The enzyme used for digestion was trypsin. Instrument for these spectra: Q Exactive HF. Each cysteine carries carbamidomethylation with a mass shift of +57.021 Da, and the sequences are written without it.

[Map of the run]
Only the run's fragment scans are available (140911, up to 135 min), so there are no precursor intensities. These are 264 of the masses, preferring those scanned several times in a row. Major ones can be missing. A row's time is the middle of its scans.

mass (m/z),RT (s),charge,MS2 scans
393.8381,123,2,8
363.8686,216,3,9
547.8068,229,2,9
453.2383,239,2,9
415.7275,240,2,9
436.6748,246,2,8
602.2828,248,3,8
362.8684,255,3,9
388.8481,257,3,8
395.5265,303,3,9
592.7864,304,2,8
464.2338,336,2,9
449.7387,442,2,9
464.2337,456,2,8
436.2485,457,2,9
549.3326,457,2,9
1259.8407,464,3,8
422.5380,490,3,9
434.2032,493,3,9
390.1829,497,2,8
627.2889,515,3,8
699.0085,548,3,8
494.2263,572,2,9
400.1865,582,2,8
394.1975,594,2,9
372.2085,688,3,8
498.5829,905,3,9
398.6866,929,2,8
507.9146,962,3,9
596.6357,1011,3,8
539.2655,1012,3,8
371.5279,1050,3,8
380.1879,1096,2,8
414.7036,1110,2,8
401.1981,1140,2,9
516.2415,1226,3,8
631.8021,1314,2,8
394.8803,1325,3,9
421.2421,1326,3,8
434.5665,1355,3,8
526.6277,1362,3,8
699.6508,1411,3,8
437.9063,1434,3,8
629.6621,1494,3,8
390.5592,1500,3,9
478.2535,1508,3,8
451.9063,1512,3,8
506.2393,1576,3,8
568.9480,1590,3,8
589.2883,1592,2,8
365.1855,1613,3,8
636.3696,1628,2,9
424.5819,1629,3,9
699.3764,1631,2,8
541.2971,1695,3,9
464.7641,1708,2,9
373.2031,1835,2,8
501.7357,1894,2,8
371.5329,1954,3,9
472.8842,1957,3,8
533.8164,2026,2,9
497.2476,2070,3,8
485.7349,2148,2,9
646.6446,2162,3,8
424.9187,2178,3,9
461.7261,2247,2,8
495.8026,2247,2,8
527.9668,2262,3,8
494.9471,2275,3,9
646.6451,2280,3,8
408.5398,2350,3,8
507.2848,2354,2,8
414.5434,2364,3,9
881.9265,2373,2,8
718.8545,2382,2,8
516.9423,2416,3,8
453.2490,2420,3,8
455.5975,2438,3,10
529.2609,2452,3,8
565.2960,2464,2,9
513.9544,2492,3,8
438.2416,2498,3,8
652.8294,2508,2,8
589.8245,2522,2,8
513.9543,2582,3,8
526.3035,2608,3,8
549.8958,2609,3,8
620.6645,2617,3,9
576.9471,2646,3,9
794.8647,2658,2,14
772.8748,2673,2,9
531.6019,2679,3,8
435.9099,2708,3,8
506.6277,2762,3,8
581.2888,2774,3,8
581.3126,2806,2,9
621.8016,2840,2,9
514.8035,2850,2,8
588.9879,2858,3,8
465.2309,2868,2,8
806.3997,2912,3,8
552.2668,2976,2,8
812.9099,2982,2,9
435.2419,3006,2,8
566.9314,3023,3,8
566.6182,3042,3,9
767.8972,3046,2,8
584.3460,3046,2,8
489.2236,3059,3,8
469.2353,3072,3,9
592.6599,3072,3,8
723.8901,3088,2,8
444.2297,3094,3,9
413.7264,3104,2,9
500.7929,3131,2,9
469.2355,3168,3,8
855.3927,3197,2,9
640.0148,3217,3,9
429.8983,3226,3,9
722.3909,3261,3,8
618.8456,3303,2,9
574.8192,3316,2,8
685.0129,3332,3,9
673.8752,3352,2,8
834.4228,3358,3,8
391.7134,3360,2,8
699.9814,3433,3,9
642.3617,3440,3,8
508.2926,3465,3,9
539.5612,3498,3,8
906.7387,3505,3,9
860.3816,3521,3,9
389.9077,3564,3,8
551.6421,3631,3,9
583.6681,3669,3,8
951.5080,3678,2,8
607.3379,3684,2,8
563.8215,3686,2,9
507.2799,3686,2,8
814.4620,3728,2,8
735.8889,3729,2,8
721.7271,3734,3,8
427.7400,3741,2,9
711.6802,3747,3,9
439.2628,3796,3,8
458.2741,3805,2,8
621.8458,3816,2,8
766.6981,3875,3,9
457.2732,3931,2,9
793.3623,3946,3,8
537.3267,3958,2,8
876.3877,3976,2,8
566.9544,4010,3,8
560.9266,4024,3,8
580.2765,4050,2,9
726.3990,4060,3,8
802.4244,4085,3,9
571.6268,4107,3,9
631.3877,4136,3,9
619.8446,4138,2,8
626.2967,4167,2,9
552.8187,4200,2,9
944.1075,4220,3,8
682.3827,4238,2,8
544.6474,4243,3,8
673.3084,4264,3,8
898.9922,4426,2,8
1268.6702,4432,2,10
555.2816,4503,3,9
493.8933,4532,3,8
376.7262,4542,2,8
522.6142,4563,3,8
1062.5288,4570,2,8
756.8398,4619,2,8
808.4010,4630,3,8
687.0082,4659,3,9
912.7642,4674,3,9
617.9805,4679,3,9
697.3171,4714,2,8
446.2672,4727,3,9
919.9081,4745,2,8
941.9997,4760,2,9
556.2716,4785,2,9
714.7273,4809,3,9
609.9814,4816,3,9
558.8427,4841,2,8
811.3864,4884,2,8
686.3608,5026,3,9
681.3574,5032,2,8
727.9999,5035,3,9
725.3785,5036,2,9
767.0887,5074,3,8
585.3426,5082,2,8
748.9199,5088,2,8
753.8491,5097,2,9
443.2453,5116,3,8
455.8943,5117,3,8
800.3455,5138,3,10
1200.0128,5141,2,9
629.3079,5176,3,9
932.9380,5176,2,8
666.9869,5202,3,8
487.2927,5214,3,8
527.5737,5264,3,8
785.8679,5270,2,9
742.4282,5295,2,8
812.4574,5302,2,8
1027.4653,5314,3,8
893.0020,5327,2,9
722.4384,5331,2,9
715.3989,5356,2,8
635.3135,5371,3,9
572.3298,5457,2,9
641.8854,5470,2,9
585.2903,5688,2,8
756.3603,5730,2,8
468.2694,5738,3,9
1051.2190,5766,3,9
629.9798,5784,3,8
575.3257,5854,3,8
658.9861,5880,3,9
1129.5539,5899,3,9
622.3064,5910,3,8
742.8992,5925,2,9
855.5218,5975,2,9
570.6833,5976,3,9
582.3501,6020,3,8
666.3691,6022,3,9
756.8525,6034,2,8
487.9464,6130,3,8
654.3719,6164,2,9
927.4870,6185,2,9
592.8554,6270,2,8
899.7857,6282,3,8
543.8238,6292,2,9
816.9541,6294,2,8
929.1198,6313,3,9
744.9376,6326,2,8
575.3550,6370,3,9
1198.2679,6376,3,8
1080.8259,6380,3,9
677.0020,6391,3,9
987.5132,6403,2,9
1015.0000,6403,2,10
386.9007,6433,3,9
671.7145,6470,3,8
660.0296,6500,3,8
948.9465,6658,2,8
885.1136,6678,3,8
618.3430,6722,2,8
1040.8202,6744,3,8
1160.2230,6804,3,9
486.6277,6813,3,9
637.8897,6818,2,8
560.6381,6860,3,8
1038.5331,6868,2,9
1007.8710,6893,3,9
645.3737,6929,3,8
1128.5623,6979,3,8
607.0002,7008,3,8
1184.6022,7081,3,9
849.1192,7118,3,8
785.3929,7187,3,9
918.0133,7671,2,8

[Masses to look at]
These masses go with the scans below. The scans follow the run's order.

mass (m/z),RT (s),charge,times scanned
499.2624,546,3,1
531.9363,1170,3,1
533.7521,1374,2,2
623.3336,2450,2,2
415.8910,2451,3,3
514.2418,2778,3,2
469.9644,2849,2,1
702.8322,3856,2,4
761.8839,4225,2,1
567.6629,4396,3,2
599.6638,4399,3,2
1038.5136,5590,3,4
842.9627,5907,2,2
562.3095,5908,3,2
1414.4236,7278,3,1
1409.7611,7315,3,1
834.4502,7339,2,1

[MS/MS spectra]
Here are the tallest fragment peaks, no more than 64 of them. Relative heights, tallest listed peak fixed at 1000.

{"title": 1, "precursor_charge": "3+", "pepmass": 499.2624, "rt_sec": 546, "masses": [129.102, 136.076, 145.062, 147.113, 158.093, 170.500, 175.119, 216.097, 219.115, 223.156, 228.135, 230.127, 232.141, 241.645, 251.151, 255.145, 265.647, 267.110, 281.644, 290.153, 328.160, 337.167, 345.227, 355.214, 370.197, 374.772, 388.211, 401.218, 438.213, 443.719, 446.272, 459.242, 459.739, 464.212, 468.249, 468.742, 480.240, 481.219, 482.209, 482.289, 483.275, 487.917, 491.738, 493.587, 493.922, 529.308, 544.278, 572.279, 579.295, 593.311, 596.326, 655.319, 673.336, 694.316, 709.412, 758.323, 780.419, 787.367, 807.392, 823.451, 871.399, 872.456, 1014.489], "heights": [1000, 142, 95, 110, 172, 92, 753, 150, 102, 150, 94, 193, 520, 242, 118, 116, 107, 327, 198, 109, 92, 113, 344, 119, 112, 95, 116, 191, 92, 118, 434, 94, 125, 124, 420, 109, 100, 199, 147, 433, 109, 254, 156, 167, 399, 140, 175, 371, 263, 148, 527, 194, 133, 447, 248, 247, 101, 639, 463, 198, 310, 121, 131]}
Best match: SREGAATNLNHGLR (99%)
Explained peaks: y1 (175.119), y3 (345.227), y4 (482.289), y4^2 (241.645), y5 (596.326), y6 (709.412), y6^2 (355.214), y7 (823.451), b6 (572.279), b7 (673.336), b7^2 (337.167), b8 (787.367), b10 (1014.489), y1-NH3 (158.093), y5-NH3 (579.295), y5-NH3^2 (290.153), b7-H2O (655.319), b7-H2O^2 (328.160), prec-NH3^3 (493.587)

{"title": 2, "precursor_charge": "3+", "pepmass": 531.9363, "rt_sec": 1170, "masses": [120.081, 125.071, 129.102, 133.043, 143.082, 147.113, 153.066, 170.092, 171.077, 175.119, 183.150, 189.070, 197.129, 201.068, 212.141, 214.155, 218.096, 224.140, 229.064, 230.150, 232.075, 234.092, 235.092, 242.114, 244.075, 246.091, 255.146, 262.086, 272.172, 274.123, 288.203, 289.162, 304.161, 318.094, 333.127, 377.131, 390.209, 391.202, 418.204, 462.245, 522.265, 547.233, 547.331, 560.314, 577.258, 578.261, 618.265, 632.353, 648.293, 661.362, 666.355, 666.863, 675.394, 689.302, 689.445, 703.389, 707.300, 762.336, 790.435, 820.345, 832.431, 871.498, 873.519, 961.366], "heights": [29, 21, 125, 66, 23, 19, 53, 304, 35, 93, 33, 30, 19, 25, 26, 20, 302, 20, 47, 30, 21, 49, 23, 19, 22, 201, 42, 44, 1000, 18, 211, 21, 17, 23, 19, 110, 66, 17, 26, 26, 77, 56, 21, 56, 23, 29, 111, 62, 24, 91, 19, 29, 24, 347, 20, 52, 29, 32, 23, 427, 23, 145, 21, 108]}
Best match: CTACTKPITGIGGTR via the M+1 peak (90%)
Explained peaks: y1 (175.119), y4 (390.209), y6 (560.314), y7 (661.362), y9 (871.498), y13^2 (666.355), b2 (262.086), b2-H2O (244.075), a1 (133.043), a2 (234.092), y13^2 M+1 (666.863)

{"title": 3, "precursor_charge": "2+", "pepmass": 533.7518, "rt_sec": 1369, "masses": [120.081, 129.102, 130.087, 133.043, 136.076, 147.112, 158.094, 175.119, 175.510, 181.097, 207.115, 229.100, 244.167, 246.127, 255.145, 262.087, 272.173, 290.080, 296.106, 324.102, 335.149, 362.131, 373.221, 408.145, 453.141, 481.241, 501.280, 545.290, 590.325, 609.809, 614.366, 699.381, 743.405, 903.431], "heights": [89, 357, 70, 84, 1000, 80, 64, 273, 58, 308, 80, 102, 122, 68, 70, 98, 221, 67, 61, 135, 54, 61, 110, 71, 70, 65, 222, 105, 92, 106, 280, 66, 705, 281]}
Best match: YCEIQTPR (99%)
Explained peaks: y1 (175.119), y2 (272.173), y3 (373.221), y4 (501.280), y5 (614.366), y6 (743.405), y7 (903.431), b2 (324.102), b3 (453.141), y1-NH3 (158.094), y2-NH3 (255.145), a2 (296.106), CE-CO internal (262.087), CE internal (290.080), imm C(cam) (133.043), imm Y (136.076)

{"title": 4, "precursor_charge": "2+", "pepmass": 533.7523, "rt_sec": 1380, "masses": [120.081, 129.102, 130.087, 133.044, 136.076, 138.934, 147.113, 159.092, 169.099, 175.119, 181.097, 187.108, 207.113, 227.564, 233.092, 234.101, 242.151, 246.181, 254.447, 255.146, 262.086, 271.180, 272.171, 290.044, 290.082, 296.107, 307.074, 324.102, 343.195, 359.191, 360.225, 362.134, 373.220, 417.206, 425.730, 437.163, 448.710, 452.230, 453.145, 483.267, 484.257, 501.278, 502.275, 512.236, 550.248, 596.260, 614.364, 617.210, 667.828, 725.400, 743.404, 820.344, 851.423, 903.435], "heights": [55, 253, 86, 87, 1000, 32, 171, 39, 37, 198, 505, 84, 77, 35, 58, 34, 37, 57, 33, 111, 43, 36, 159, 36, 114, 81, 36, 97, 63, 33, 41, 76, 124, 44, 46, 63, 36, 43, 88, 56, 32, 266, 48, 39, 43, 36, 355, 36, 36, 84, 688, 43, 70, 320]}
Same precursor as scan 3 and at about the same time. Recurring here: that scan's b3, y1, y2, y3, y4, y5, y6 and y7.
Best match: YCEIQTPR (99%)
Explained peaks: y1 (175.119), y2 (272.171), y3 (373.220), y4 (501.278), y5 (614.364), y6 (743.404), y7 (903.435), b2 (324.102), b3 (453.145), y2-NH3 (255.146), y4-H2O (483.267), y4-NH3 (484.257), y6-H2O (725.400), a2 (296.107), IQ internal (242.151), CE-CO internal (262.086), CE internal (290.082), IQT internal (343.195), imm C(cam) (133.044), imm Y (136.076)

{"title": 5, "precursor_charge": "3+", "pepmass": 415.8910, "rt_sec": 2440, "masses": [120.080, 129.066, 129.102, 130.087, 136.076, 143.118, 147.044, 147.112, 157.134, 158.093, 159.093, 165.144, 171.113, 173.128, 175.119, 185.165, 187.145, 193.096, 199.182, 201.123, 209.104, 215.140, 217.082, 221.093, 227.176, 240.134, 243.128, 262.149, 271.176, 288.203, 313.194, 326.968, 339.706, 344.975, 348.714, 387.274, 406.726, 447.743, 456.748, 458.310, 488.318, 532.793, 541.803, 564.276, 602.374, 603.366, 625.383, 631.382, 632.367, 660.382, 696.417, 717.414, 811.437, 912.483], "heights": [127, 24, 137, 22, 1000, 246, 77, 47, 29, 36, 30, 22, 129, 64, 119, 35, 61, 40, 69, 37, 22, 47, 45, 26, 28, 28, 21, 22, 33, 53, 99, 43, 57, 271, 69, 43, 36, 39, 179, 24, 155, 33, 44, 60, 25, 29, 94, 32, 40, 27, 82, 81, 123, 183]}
Best match: YGITDAHTVLR (99%)
Explained peaks: y1 (175.119), y2 (288.203), y3 (387.274), y4 (488.318), y5 (625.383), y5^2 (313.194), y6 (696.417), y6^2 (348.714), y7 (811.437), y8 (912.483), y8^2 (456.748), y10^2 (541.803), b2 (221.093), y1-NH3 (158.093), y2-NH3 (271.176), y6-H2O^2 (339.706), y8-H2O^2 (447.743), y10-H2O^2 (532.793), a2 (193.096), GI-CO internal (143.118), GI internal (171.113), TV-CO internal (173.128), IT-CO internal (187.145), TV internal (201.123), AH internal (209.104), IT internal (215.140), TD internal (217.082), imm Y (136.076)

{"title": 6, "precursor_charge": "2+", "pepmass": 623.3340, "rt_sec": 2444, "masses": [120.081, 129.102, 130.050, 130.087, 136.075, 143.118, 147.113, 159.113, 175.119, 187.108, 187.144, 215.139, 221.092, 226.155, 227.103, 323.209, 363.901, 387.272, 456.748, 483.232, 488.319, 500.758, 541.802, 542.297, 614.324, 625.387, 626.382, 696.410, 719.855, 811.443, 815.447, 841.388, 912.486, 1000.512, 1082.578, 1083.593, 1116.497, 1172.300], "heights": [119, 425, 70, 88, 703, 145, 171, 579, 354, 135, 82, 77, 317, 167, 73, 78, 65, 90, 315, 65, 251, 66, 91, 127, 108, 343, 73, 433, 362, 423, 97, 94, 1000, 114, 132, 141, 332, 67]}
Same neutral mass as scan 5, in a different charge state and at about the same time. The peaks in common include scan 5's y3, y4, y5, y6, y7, y8, y8^2 and y10^2.
Best match: YGITDAHTVLR (99%)
Explained peaks: y1 (175.119), y3 (387.272), y4 (488.319), y5 (625.387), y6 (696.410), y7 (811.443), y8 (912.486), y8^2 (456.748), y10 (1082.578), y10^2 (541.802), b2 (221.092), b8-H2O (841.388), prec-H2O^2 (614.324), IT-CO internal (187.144), IT internal (215.139), imm Y (136.075)

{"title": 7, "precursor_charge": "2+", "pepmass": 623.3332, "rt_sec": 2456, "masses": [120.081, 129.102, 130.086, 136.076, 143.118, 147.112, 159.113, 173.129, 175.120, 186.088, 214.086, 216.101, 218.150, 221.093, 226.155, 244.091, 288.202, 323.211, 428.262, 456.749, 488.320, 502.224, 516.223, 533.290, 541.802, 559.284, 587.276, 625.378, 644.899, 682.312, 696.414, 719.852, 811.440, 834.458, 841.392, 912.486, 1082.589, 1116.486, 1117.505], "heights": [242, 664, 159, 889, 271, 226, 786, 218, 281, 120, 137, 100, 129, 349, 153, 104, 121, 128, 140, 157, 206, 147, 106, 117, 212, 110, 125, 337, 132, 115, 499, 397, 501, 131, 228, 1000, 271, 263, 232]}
The same neutral mass as scan 5, at another charge and at about the same time. Recurring here: scan 5's y2, y4, y5, y6, y7, y8, y8^2 and y10^2.
Best match: YGITDAHTVLR (99%)
Explained peaks: y1 (175.120), y2 (288.202), y4 (488.320), y5 (625.378), y6 (696.414), y7 (811.440), y8 (912.486), y8^2 (456.749), y10 (1082.589), y10^2 (541.802), b2 (221.093), y10-NH3^2 (533.290), b8-H2O (841.392), imm Y (136.076)

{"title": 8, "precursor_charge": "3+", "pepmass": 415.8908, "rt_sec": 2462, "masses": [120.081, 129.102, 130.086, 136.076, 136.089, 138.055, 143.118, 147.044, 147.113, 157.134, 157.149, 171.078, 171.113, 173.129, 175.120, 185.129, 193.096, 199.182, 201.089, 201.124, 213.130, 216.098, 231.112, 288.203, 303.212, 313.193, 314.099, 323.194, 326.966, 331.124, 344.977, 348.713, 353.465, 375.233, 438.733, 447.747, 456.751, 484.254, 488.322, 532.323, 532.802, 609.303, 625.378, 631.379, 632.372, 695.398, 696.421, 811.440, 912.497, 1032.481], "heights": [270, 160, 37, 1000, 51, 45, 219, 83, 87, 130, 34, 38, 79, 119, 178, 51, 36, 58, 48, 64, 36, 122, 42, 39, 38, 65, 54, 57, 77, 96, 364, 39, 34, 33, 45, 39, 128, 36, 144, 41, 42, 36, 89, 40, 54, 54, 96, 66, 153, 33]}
The same precursor as scan 5 and at about the same time. Recurring here: scan 5's y4, y5, y5^2, y6, y6^2, y7, y8 and y8^2.
Best match: YGITDAHTVLR (99%)
Explained peaks: y1 (175.120), y2 (288.203), y4 (488.322), y5 (625.378), y5^2 (313.193), y6 (696.421), y6^2 (348.713), y7 (811.440), y8 (912.497), y8^2 (456.751), y8-H2O^2 (447.747), y10-H2O^2 (532.802), a2 (193.096), GI-CO internal (143.118), GI internal (171.113), TV-CO internal (173.129), TV internal (201.124), imm Y (136.076)

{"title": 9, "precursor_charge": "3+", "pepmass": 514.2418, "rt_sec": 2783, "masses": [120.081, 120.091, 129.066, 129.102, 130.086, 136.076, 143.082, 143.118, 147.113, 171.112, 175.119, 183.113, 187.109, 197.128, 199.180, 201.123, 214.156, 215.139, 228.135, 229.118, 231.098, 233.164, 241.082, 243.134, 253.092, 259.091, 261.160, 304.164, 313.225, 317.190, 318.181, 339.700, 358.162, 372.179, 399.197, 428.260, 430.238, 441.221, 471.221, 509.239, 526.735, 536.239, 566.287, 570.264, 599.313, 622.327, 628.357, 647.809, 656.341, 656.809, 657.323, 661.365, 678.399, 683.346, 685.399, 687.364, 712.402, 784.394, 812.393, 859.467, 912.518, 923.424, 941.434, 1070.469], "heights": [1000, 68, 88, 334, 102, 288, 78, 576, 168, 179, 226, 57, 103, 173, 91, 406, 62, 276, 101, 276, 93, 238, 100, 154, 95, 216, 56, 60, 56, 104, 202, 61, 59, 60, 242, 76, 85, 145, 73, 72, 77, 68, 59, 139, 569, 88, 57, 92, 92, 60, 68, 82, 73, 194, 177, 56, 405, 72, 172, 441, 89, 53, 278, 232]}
Best match: VEELEEELEHER (99%)
Explained peaks: y1 (175.119), y2 (304.164), y3 (441.221), y4 (570.264), y5 (683.346), y6 (812.393), y7 (941.434), y7^2 (471.221), y8 (1070.469), y10^2 (656.809), b2 (229.118), b3 (358.162), y7-H2O (923.424), y8-H2O^2 (526.735), y10-H2O^2 (647.809), a2 (201.123), EEL internal (372.179), ELEH internal (509.239)

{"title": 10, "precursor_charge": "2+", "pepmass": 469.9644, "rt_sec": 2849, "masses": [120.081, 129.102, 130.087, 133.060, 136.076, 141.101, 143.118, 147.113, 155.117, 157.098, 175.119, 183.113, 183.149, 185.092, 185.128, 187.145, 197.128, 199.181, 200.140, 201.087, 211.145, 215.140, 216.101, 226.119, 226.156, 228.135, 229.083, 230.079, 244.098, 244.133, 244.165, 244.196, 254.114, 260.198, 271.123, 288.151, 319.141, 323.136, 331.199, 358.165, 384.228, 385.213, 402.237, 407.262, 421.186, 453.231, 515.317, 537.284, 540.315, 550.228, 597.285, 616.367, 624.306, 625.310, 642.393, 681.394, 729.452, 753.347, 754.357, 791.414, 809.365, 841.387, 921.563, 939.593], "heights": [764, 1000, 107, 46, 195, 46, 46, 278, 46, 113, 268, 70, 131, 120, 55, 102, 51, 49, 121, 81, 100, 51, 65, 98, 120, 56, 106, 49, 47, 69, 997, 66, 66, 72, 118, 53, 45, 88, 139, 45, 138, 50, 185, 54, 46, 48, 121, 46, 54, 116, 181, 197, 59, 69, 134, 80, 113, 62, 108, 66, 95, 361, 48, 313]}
Best match: no peptide assigned

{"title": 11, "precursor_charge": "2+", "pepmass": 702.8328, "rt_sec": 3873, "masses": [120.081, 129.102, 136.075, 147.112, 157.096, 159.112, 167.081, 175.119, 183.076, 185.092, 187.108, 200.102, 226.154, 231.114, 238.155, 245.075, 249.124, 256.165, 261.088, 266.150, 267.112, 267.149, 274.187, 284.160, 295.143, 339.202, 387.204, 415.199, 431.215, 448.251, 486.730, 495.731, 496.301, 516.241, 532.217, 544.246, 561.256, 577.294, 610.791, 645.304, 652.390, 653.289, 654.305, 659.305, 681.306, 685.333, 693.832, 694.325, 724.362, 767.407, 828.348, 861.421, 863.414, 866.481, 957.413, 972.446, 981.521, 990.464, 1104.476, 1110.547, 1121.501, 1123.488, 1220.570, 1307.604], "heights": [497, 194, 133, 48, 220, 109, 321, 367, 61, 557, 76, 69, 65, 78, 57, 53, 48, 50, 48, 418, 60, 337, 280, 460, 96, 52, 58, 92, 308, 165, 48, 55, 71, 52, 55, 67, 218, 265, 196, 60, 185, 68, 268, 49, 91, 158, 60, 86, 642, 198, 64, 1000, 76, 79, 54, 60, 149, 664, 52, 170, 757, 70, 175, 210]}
Best match: PSVMEHFETATR (99%)
Explained peaks: y1 (175.119), y4 (448.251), y5 (577.294), y6 (724.362), y7 (861.421), y7^2 (431.215), y8 (990.464), y8^2 (495.731), y9 (1121.501), y9^2 (561.256), y10 (1220.570), y10^2 (610.791), y11 (1307.604), y11^2 (654.305), b2 (185.092), b3 (284.160), b4 (415.199), b5 (544.246), b6 (681.306), b8 (957.413), y8-H2O (972.446), y8-H2O^2 (486.730), y9-NH3 (1104.476), y11-H2O^2 (645.304), b2-H2O (167.081), b3-H2O (266.150), a2 (157.096), a3 (256.165), a4 (387.204), prec-H2O^2 (693.832), prec-NH3^2 (694.325), SV-CO internal (159.112), SV internal (187.108), ME internal (261.088), imm F (120.081)

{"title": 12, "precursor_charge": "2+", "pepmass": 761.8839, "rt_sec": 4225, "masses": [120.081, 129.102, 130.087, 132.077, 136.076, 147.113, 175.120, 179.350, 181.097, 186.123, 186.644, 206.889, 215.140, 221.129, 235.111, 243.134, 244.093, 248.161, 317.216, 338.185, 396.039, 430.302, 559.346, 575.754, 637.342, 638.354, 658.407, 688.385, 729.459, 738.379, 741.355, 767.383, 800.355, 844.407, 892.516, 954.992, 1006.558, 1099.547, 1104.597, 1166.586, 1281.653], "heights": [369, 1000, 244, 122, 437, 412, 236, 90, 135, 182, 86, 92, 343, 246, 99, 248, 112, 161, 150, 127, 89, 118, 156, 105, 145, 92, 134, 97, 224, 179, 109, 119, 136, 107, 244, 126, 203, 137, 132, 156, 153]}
Best match: LENCNYAVELGLK (99%)
Explained peaks: y1 (147.113), y3 (317.216), y4 (430.302), y5 (559.346), y6 (658.407), y7 (729.459), y8 (892.516), y9 (1006.558), y10 (1166.586), b2 (243.134), y1-H2O (129.102), y1-NH3 (130.087), a2 (215.140), imm Y (136.076)

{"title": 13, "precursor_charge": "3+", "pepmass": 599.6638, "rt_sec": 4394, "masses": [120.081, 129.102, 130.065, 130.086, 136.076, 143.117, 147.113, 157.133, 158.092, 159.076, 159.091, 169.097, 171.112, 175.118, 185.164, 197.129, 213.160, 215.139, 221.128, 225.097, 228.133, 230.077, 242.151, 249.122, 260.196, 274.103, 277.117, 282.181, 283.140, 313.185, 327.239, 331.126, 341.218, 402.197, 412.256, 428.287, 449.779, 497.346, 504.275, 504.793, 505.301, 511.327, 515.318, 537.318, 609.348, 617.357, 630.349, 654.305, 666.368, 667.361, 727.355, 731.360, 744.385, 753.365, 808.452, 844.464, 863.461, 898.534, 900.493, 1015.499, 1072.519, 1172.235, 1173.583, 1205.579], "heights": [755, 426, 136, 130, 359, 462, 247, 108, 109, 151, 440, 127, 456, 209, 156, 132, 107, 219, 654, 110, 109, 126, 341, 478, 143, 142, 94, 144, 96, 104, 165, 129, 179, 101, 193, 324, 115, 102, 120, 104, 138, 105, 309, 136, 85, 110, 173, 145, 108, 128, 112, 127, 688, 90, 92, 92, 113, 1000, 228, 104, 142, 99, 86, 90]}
Best match: LGAIVAVTGDGVNDSPALK (98%)
Explained peaks: y1 (147.113), y2 (260.196), y4 (428.287), y5 (515.318), y6 (630.349), y7 (744.385), y9 (900.493), y10 (1015.499), y11 (1072.519), y12 (1173.583), b2 (171.112), b3 (242.151), y1-H2O (129.102), y1-NH3 (130.086), y7-NH3 (727.355), a2 (143.117), GDG internal (230.077), TGD internal (274.103), PAL internal (282.181), TGDG internal (331.126), GAIV internal (341.218)

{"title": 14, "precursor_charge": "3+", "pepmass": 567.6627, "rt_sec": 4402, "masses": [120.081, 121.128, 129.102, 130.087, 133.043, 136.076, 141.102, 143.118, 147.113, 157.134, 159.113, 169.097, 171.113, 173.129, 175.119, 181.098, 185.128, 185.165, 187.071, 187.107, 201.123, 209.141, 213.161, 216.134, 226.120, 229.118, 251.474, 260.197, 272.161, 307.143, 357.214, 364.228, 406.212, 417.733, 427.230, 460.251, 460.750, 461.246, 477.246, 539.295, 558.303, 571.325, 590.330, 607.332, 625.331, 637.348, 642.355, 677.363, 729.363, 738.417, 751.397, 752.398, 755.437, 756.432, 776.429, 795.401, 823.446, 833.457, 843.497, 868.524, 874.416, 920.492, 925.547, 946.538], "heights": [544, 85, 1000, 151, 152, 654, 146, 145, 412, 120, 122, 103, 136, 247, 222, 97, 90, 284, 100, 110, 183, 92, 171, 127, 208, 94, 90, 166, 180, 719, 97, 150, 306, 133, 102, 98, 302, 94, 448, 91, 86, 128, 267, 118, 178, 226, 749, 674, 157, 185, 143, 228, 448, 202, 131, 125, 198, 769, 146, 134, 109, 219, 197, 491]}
Best match: SKLGANAILGVSLAVCK (99%)
Explained peaks: y1 (147.113), y2 (307.143), y3 (406.212), y4 (477.246), y5 (590.330), y6 (677.363), y7 (776.429), y8 (833.457), y9 (946.538), b2 (216.134), b6 (571.325), b7 (642.355), b8 (755.437), b9 (868.524), b10 (925.547), y1-H2O (129.102), y1-NH3 (130.087), b7-NH3 (625.331), b8-NH3 (738.417), LG-CO internal (143.118), AI-CO internal (157.134), VS-CO internal (159.113), VS-H2O internal (169.097), LG internal (171.113), SL-CO internal (173.129), AI internal (185.128), VS internal (187.107), SL internal (201.123), SLA internal (272.161), LGVS internal (357.214), imm C(cam) (133.043)

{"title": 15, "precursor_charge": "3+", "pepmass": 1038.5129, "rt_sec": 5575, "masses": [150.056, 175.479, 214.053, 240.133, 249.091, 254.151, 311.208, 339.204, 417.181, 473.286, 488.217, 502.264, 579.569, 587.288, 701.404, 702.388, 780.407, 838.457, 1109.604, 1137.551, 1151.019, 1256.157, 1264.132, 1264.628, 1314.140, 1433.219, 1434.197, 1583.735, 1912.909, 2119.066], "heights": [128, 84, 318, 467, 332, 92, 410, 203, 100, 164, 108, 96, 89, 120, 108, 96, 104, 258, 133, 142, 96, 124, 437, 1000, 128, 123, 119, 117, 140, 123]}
Best match: TMPSAVPGVTFLSGGQTEEDATVHLDAINR (90%)
Explained peaks: y4 (473.286), y6 (701.404), y7 (838.457), y10 (1109.604), y18 (1912.909), y21^2 (1137.551), y24^2 (1264.132), b4 (417.181), b5 (488.217), b6 (587.288), VPG internal (254.151), y24^2 M+1 (1264.628)

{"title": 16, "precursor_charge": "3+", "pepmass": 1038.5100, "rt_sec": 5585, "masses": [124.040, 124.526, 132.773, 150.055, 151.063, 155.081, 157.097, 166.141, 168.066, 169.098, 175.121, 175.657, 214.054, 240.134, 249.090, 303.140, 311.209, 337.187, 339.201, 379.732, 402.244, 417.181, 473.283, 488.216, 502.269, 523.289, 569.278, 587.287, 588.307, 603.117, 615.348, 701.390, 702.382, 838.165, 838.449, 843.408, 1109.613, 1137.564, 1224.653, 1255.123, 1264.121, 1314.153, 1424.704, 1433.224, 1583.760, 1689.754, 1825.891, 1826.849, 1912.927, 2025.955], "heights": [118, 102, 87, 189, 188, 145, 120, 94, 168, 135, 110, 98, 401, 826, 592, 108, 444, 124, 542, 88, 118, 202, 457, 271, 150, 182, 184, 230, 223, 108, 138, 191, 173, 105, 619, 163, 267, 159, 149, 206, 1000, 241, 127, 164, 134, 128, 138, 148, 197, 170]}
The same precursor as scan 15 and at about the same time. The peaks in common include that scan's b6, y4, y6, y7, y10, y18, y21^2 and y24^2.
Best match: TMPSAVPGVTFLSGGQTEEDATVHLDAINR (99%)
Explained peaks: y1 (175.121), y3 (402.244), y4 (473.283), y5 (588.307), y6 (701.390), y7 (838.449), y10 (1109.613), y11 (1224.653), y14 (1583.760), y17 (1825.891), y18 (1912.927), y19 (2025.955), y21^2 (1137.564), y24^2 (1264.121), b4 (417.181), b5 (488.216), b6 (587.287), b6-H2O (569.278), b25-NH3^2 (1255.123), PG internal (155.081), GV internal (157.097), PGVTF internal (502.269), PGVTFL internal (615.348)

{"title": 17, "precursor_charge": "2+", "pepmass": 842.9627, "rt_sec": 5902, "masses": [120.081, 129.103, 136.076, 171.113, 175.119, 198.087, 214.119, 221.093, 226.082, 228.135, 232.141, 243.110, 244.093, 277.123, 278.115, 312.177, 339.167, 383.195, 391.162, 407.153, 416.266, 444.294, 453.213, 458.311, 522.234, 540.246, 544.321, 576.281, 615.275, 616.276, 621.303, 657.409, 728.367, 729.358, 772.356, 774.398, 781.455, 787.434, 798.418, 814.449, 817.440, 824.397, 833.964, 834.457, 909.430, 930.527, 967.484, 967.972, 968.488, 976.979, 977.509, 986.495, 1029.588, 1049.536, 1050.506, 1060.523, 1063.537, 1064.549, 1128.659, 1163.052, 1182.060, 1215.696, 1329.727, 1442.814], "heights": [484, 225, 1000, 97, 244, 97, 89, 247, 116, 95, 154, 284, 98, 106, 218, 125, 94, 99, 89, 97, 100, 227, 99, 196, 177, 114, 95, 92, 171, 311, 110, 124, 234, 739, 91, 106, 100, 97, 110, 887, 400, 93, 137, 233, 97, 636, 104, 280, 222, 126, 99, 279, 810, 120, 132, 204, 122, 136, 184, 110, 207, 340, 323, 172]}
Best match: QNLNSVVICLQALGR (99%)
Explained peaks: y1 (175.119), y2 (232.141), y4 (416.266), y5 (544.321), y6 (657.409), y7 (817.440), y8 (930.527), y9 (1029.588), y10 (1128.659), y11 (1215.696), y12 (1329.727), y13 (1442.814), b2 (243.110), b2-NH3 (226.082), b3-NH3 (339.167), b4-NH3 (453.213), b5-NH3 (540.246), prec-H2O^2 (833.964), prec-NH3^2 (834.457)

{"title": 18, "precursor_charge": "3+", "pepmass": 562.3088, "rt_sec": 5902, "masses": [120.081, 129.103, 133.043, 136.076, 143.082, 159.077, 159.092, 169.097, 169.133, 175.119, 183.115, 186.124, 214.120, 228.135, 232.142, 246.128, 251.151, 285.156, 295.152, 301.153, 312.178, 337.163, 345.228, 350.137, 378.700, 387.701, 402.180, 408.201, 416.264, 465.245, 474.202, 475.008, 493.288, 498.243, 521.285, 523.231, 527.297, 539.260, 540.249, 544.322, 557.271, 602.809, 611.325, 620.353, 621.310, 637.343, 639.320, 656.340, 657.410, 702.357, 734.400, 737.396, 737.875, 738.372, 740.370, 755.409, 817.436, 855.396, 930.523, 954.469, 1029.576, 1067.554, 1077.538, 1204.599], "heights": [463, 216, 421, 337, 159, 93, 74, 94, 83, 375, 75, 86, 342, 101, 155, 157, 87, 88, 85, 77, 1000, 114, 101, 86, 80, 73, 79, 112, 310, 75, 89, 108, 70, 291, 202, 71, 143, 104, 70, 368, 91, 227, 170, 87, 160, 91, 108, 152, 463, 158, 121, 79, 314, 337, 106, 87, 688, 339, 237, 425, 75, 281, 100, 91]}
Same neutral mass as scan 17, at another charge and at about the same time. The peaks in common include that scan's y1, y2, y4, y5, y6, y7 and y8.
Best match: QNLNSVVICLQALGR (99%)
Explained peaks: y1 (175.119), y2 (232.142), y3 (345.228), y4 (416.264), y5 (544.322), y6 (657.410), y7 (817.436), y8 (930.523), b5 (557.271), b6 (656.340), b7 (755.409), y5-NH3 (527.297), b5-H2O (539.260), b5-NH3 (540.249), b6-NH3 (639.320), b7-H2O (737.396), NSV internal (301.153), CLQ internal (402.180), imm C(cam) (133.043)

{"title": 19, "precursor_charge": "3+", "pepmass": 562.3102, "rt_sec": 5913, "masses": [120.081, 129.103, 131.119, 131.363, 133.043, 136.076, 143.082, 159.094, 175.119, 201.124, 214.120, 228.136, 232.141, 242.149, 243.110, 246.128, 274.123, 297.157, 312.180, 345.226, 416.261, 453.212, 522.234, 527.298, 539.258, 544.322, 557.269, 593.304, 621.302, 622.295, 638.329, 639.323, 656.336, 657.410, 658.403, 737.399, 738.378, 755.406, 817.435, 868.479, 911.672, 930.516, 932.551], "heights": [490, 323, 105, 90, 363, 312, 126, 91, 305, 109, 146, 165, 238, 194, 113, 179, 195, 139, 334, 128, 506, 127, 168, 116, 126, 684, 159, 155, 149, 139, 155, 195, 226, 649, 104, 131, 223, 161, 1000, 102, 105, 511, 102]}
Same neutral mass as scan 17, in a different charge state and at about the same time. Recurring here: that scan's b2, y1, y2, y4, y5, y6, y7 and y8.
Best match: QNLNSVVICLQALGR (99%)
Explained peaks: y1 (175.119), y2 (232.141), y3 (345.226), y4 (416.261), y5 (544.322), y6 (657.410), y7 (817.435), y8 (930.516), b2 (243.110), b5 (557.269), b6 (656.336), b7 (755.406), y5-NH3 (527.298), b4-NH3 (453.212), b5-H2O (539.258), b6-H2O (638.329), b7-H2O (737.399), b7-NH3 (738.378), NL internal (228.136), LQ internal (242.149), IC-CO internal (246.128), IC internal (274.123), imm C(cam) (133.043)

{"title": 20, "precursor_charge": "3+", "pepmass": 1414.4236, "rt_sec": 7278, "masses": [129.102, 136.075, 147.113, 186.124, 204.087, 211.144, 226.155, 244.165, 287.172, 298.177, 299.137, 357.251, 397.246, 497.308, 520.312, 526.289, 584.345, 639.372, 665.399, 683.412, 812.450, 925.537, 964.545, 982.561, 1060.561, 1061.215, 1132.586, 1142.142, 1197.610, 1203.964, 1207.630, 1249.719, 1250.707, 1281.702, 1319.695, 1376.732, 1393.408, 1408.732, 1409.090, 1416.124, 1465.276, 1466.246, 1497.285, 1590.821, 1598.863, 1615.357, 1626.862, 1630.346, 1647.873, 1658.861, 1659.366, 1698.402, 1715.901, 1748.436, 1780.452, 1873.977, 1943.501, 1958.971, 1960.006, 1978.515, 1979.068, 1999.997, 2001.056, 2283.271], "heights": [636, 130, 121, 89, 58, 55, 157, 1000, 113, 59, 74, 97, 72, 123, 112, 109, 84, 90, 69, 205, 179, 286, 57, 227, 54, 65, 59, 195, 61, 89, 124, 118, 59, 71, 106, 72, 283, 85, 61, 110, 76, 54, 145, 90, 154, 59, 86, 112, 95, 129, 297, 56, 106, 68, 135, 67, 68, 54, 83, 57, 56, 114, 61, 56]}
Best match: TGKPLSVELGPGIM[Oxidation]GNIYDGIQRPLQEIGELTQSIYIPK (90%)
Explained peaks: y1 (147.113), y2 (244.165), y3 (357.251), y4 (520.312), y20 (2283.271), y20^2 (1142.142), y29^2 (1630.346), y30^2 (1658.861), b3 (287.172), b5 (497.308), b6 (584.345), b7 (683.412), b8 (812.450), b9 (925.537), b10 (982.561), b13 (1249.719), b19 (1958.971), b28^2 (1497.285), y1-H2O (129.102), y2-H2O (226.155), y30-CH4SO^2 (1626.862), b7-H2O (665.399), b10-H2O (964.545), prec-NH3^3 (1408.732), GK internal (186.124), PL internal (211.144), PLS internal (298.177), PLSV internal (397.246), PLSVE internal (526.289), PLSVEL internal (639.372), imm Y (136.075), y30^2 M+1 (1659.366)

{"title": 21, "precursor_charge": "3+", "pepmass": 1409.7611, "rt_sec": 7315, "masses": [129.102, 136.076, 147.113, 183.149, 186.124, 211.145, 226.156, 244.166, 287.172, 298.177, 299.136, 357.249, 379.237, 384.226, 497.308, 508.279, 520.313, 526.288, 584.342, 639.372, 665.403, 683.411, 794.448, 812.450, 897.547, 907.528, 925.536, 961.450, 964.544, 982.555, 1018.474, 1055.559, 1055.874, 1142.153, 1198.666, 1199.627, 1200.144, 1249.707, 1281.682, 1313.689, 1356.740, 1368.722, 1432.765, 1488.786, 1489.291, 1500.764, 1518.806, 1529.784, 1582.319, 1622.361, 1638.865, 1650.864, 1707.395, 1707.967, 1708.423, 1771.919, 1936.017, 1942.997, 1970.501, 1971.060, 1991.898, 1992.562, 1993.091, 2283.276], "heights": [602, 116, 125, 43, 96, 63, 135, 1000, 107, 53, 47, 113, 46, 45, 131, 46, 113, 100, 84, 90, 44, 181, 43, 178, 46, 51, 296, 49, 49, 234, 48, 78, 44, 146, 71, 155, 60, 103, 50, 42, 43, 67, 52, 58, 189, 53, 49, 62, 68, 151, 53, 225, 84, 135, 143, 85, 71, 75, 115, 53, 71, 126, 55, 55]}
Best match: TGKPLSVELGPGIMGNIYDGIQRPLQEIGELTQSIYIPK via the M+2 peak (90%)
Explained peaks: y1 (147.113), y2 (244.166), y3 (357.249), y4 (520.313), y20 (2283.276), y20^2 (1142.153), y26^2 (1488.786), y29^2 (1622.361), y30^2 (1650.864), y31^2 (1707.395), y32^2 (1771.919), b3 (287.172), b4 (384.226), b5 (497.308), b6 (584.342), b7 (683.411), b8 (812.450), b9 (925.536), b10 (982.555), b13 (1249.707), b19 (1942.997), b27^2 (1432.765), b28^2 (1489.291), b30^2 (1582.319), b31^2 (1638.865), y1-H2O (129.102), y2-H2O (226.156), b7-H2O (665.403), b8-H2O (794.448), b9-H2O (907.528), b10-H2O (964.544), PL-CO internal (183.149), GK internal (186.124), PL internal (211.145), PLS internal (298.177), PLSVE internal (526.288), PLSVEL internal (639.372), imm Y (136.076)

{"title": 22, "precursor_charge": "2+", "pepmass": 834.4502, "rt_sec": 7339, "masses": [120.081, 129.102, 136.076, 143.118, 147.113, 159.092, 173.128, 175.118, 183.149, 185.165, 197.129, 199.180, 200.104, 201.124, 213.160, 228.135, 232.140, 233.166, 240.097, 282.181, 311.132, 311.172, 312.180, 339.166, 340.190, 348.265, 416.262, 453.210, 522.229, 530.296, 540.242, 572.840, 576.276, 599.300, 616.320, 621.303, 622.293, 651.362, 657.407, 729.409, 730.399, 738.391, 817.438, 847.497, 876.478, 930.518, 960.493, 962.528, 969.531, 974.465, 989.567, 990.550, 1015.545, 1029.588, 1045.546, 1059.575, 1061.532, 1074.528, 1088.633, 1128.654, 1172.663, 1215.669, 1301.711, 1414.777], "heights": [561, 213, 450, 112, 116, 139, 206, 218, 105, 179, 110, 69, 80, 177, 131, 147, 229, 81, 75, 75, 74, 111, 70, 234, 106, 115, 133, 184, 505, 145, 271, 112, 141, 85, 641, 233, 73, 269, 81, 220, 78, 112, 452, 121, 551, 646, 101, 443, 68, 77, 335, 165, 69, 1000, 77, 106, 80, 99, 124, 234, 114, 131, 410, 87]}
Against scan 18, the neutral mass is about 17.02 Da lighter. Recurring here: scan 18's y1, y2, y4, y6, y7 and y8. Shifted by that mass: that scan's b5 to 540.242.
Best match: [Gln->pyro-Glu]-QNLNSVVICLQALGR (99%)
Explained peaks: y1 (175.118), y2 (232.140), y4 (416.262), y6 (657.407), y7 (817.438), y8 (930.518), y9 (1029.588), y10 (1128.654), b3 (339.166), b4 (453.210), b5 (540.242), b5-H2O (522.229), b6-H2O (621.303), a3 (311.172)

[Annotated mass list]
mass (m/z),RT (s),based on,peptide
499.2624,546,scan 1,SREGAATNLNHGLR
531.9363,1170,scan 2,CTACTKPITGIGGTR via the M+1 peak
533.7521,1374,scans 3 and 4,YCEIQTPR
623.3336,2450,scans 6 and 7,YGITDAHTVLR
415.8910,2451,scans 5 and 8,YGITDAHTVLR
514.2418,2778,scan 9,VEELEEELEHER
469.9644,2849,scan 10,no label
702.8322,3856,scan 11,PSVMEHFETATR
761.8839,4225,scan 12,LENCNYAVELGLK
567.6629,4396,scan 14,SKLGANAILGVSLAVCK
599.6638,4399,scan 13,LGAIVAVTGDGVNDSPALK
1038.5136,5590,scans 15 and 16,TMPSAVPGVTFLSGGQTEEDATVHLDAINR
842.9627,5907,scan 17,QNLNSVVICLQALGR
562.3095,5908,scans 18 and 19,QNLNSVVICLQALGR
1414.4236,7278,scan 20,TGKPLSVELGPGIM[Oxidation]GNIYDGIQRPLQEIGELTQSIYIPK
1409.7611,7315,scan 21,TGKPLSVELGPGIMGNIYDGIQRPLQEIGELTQSIYIPK via the M+2 peak
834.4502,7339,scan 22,[Gln->pyro-Glu]-QNLNSVVICLQALGR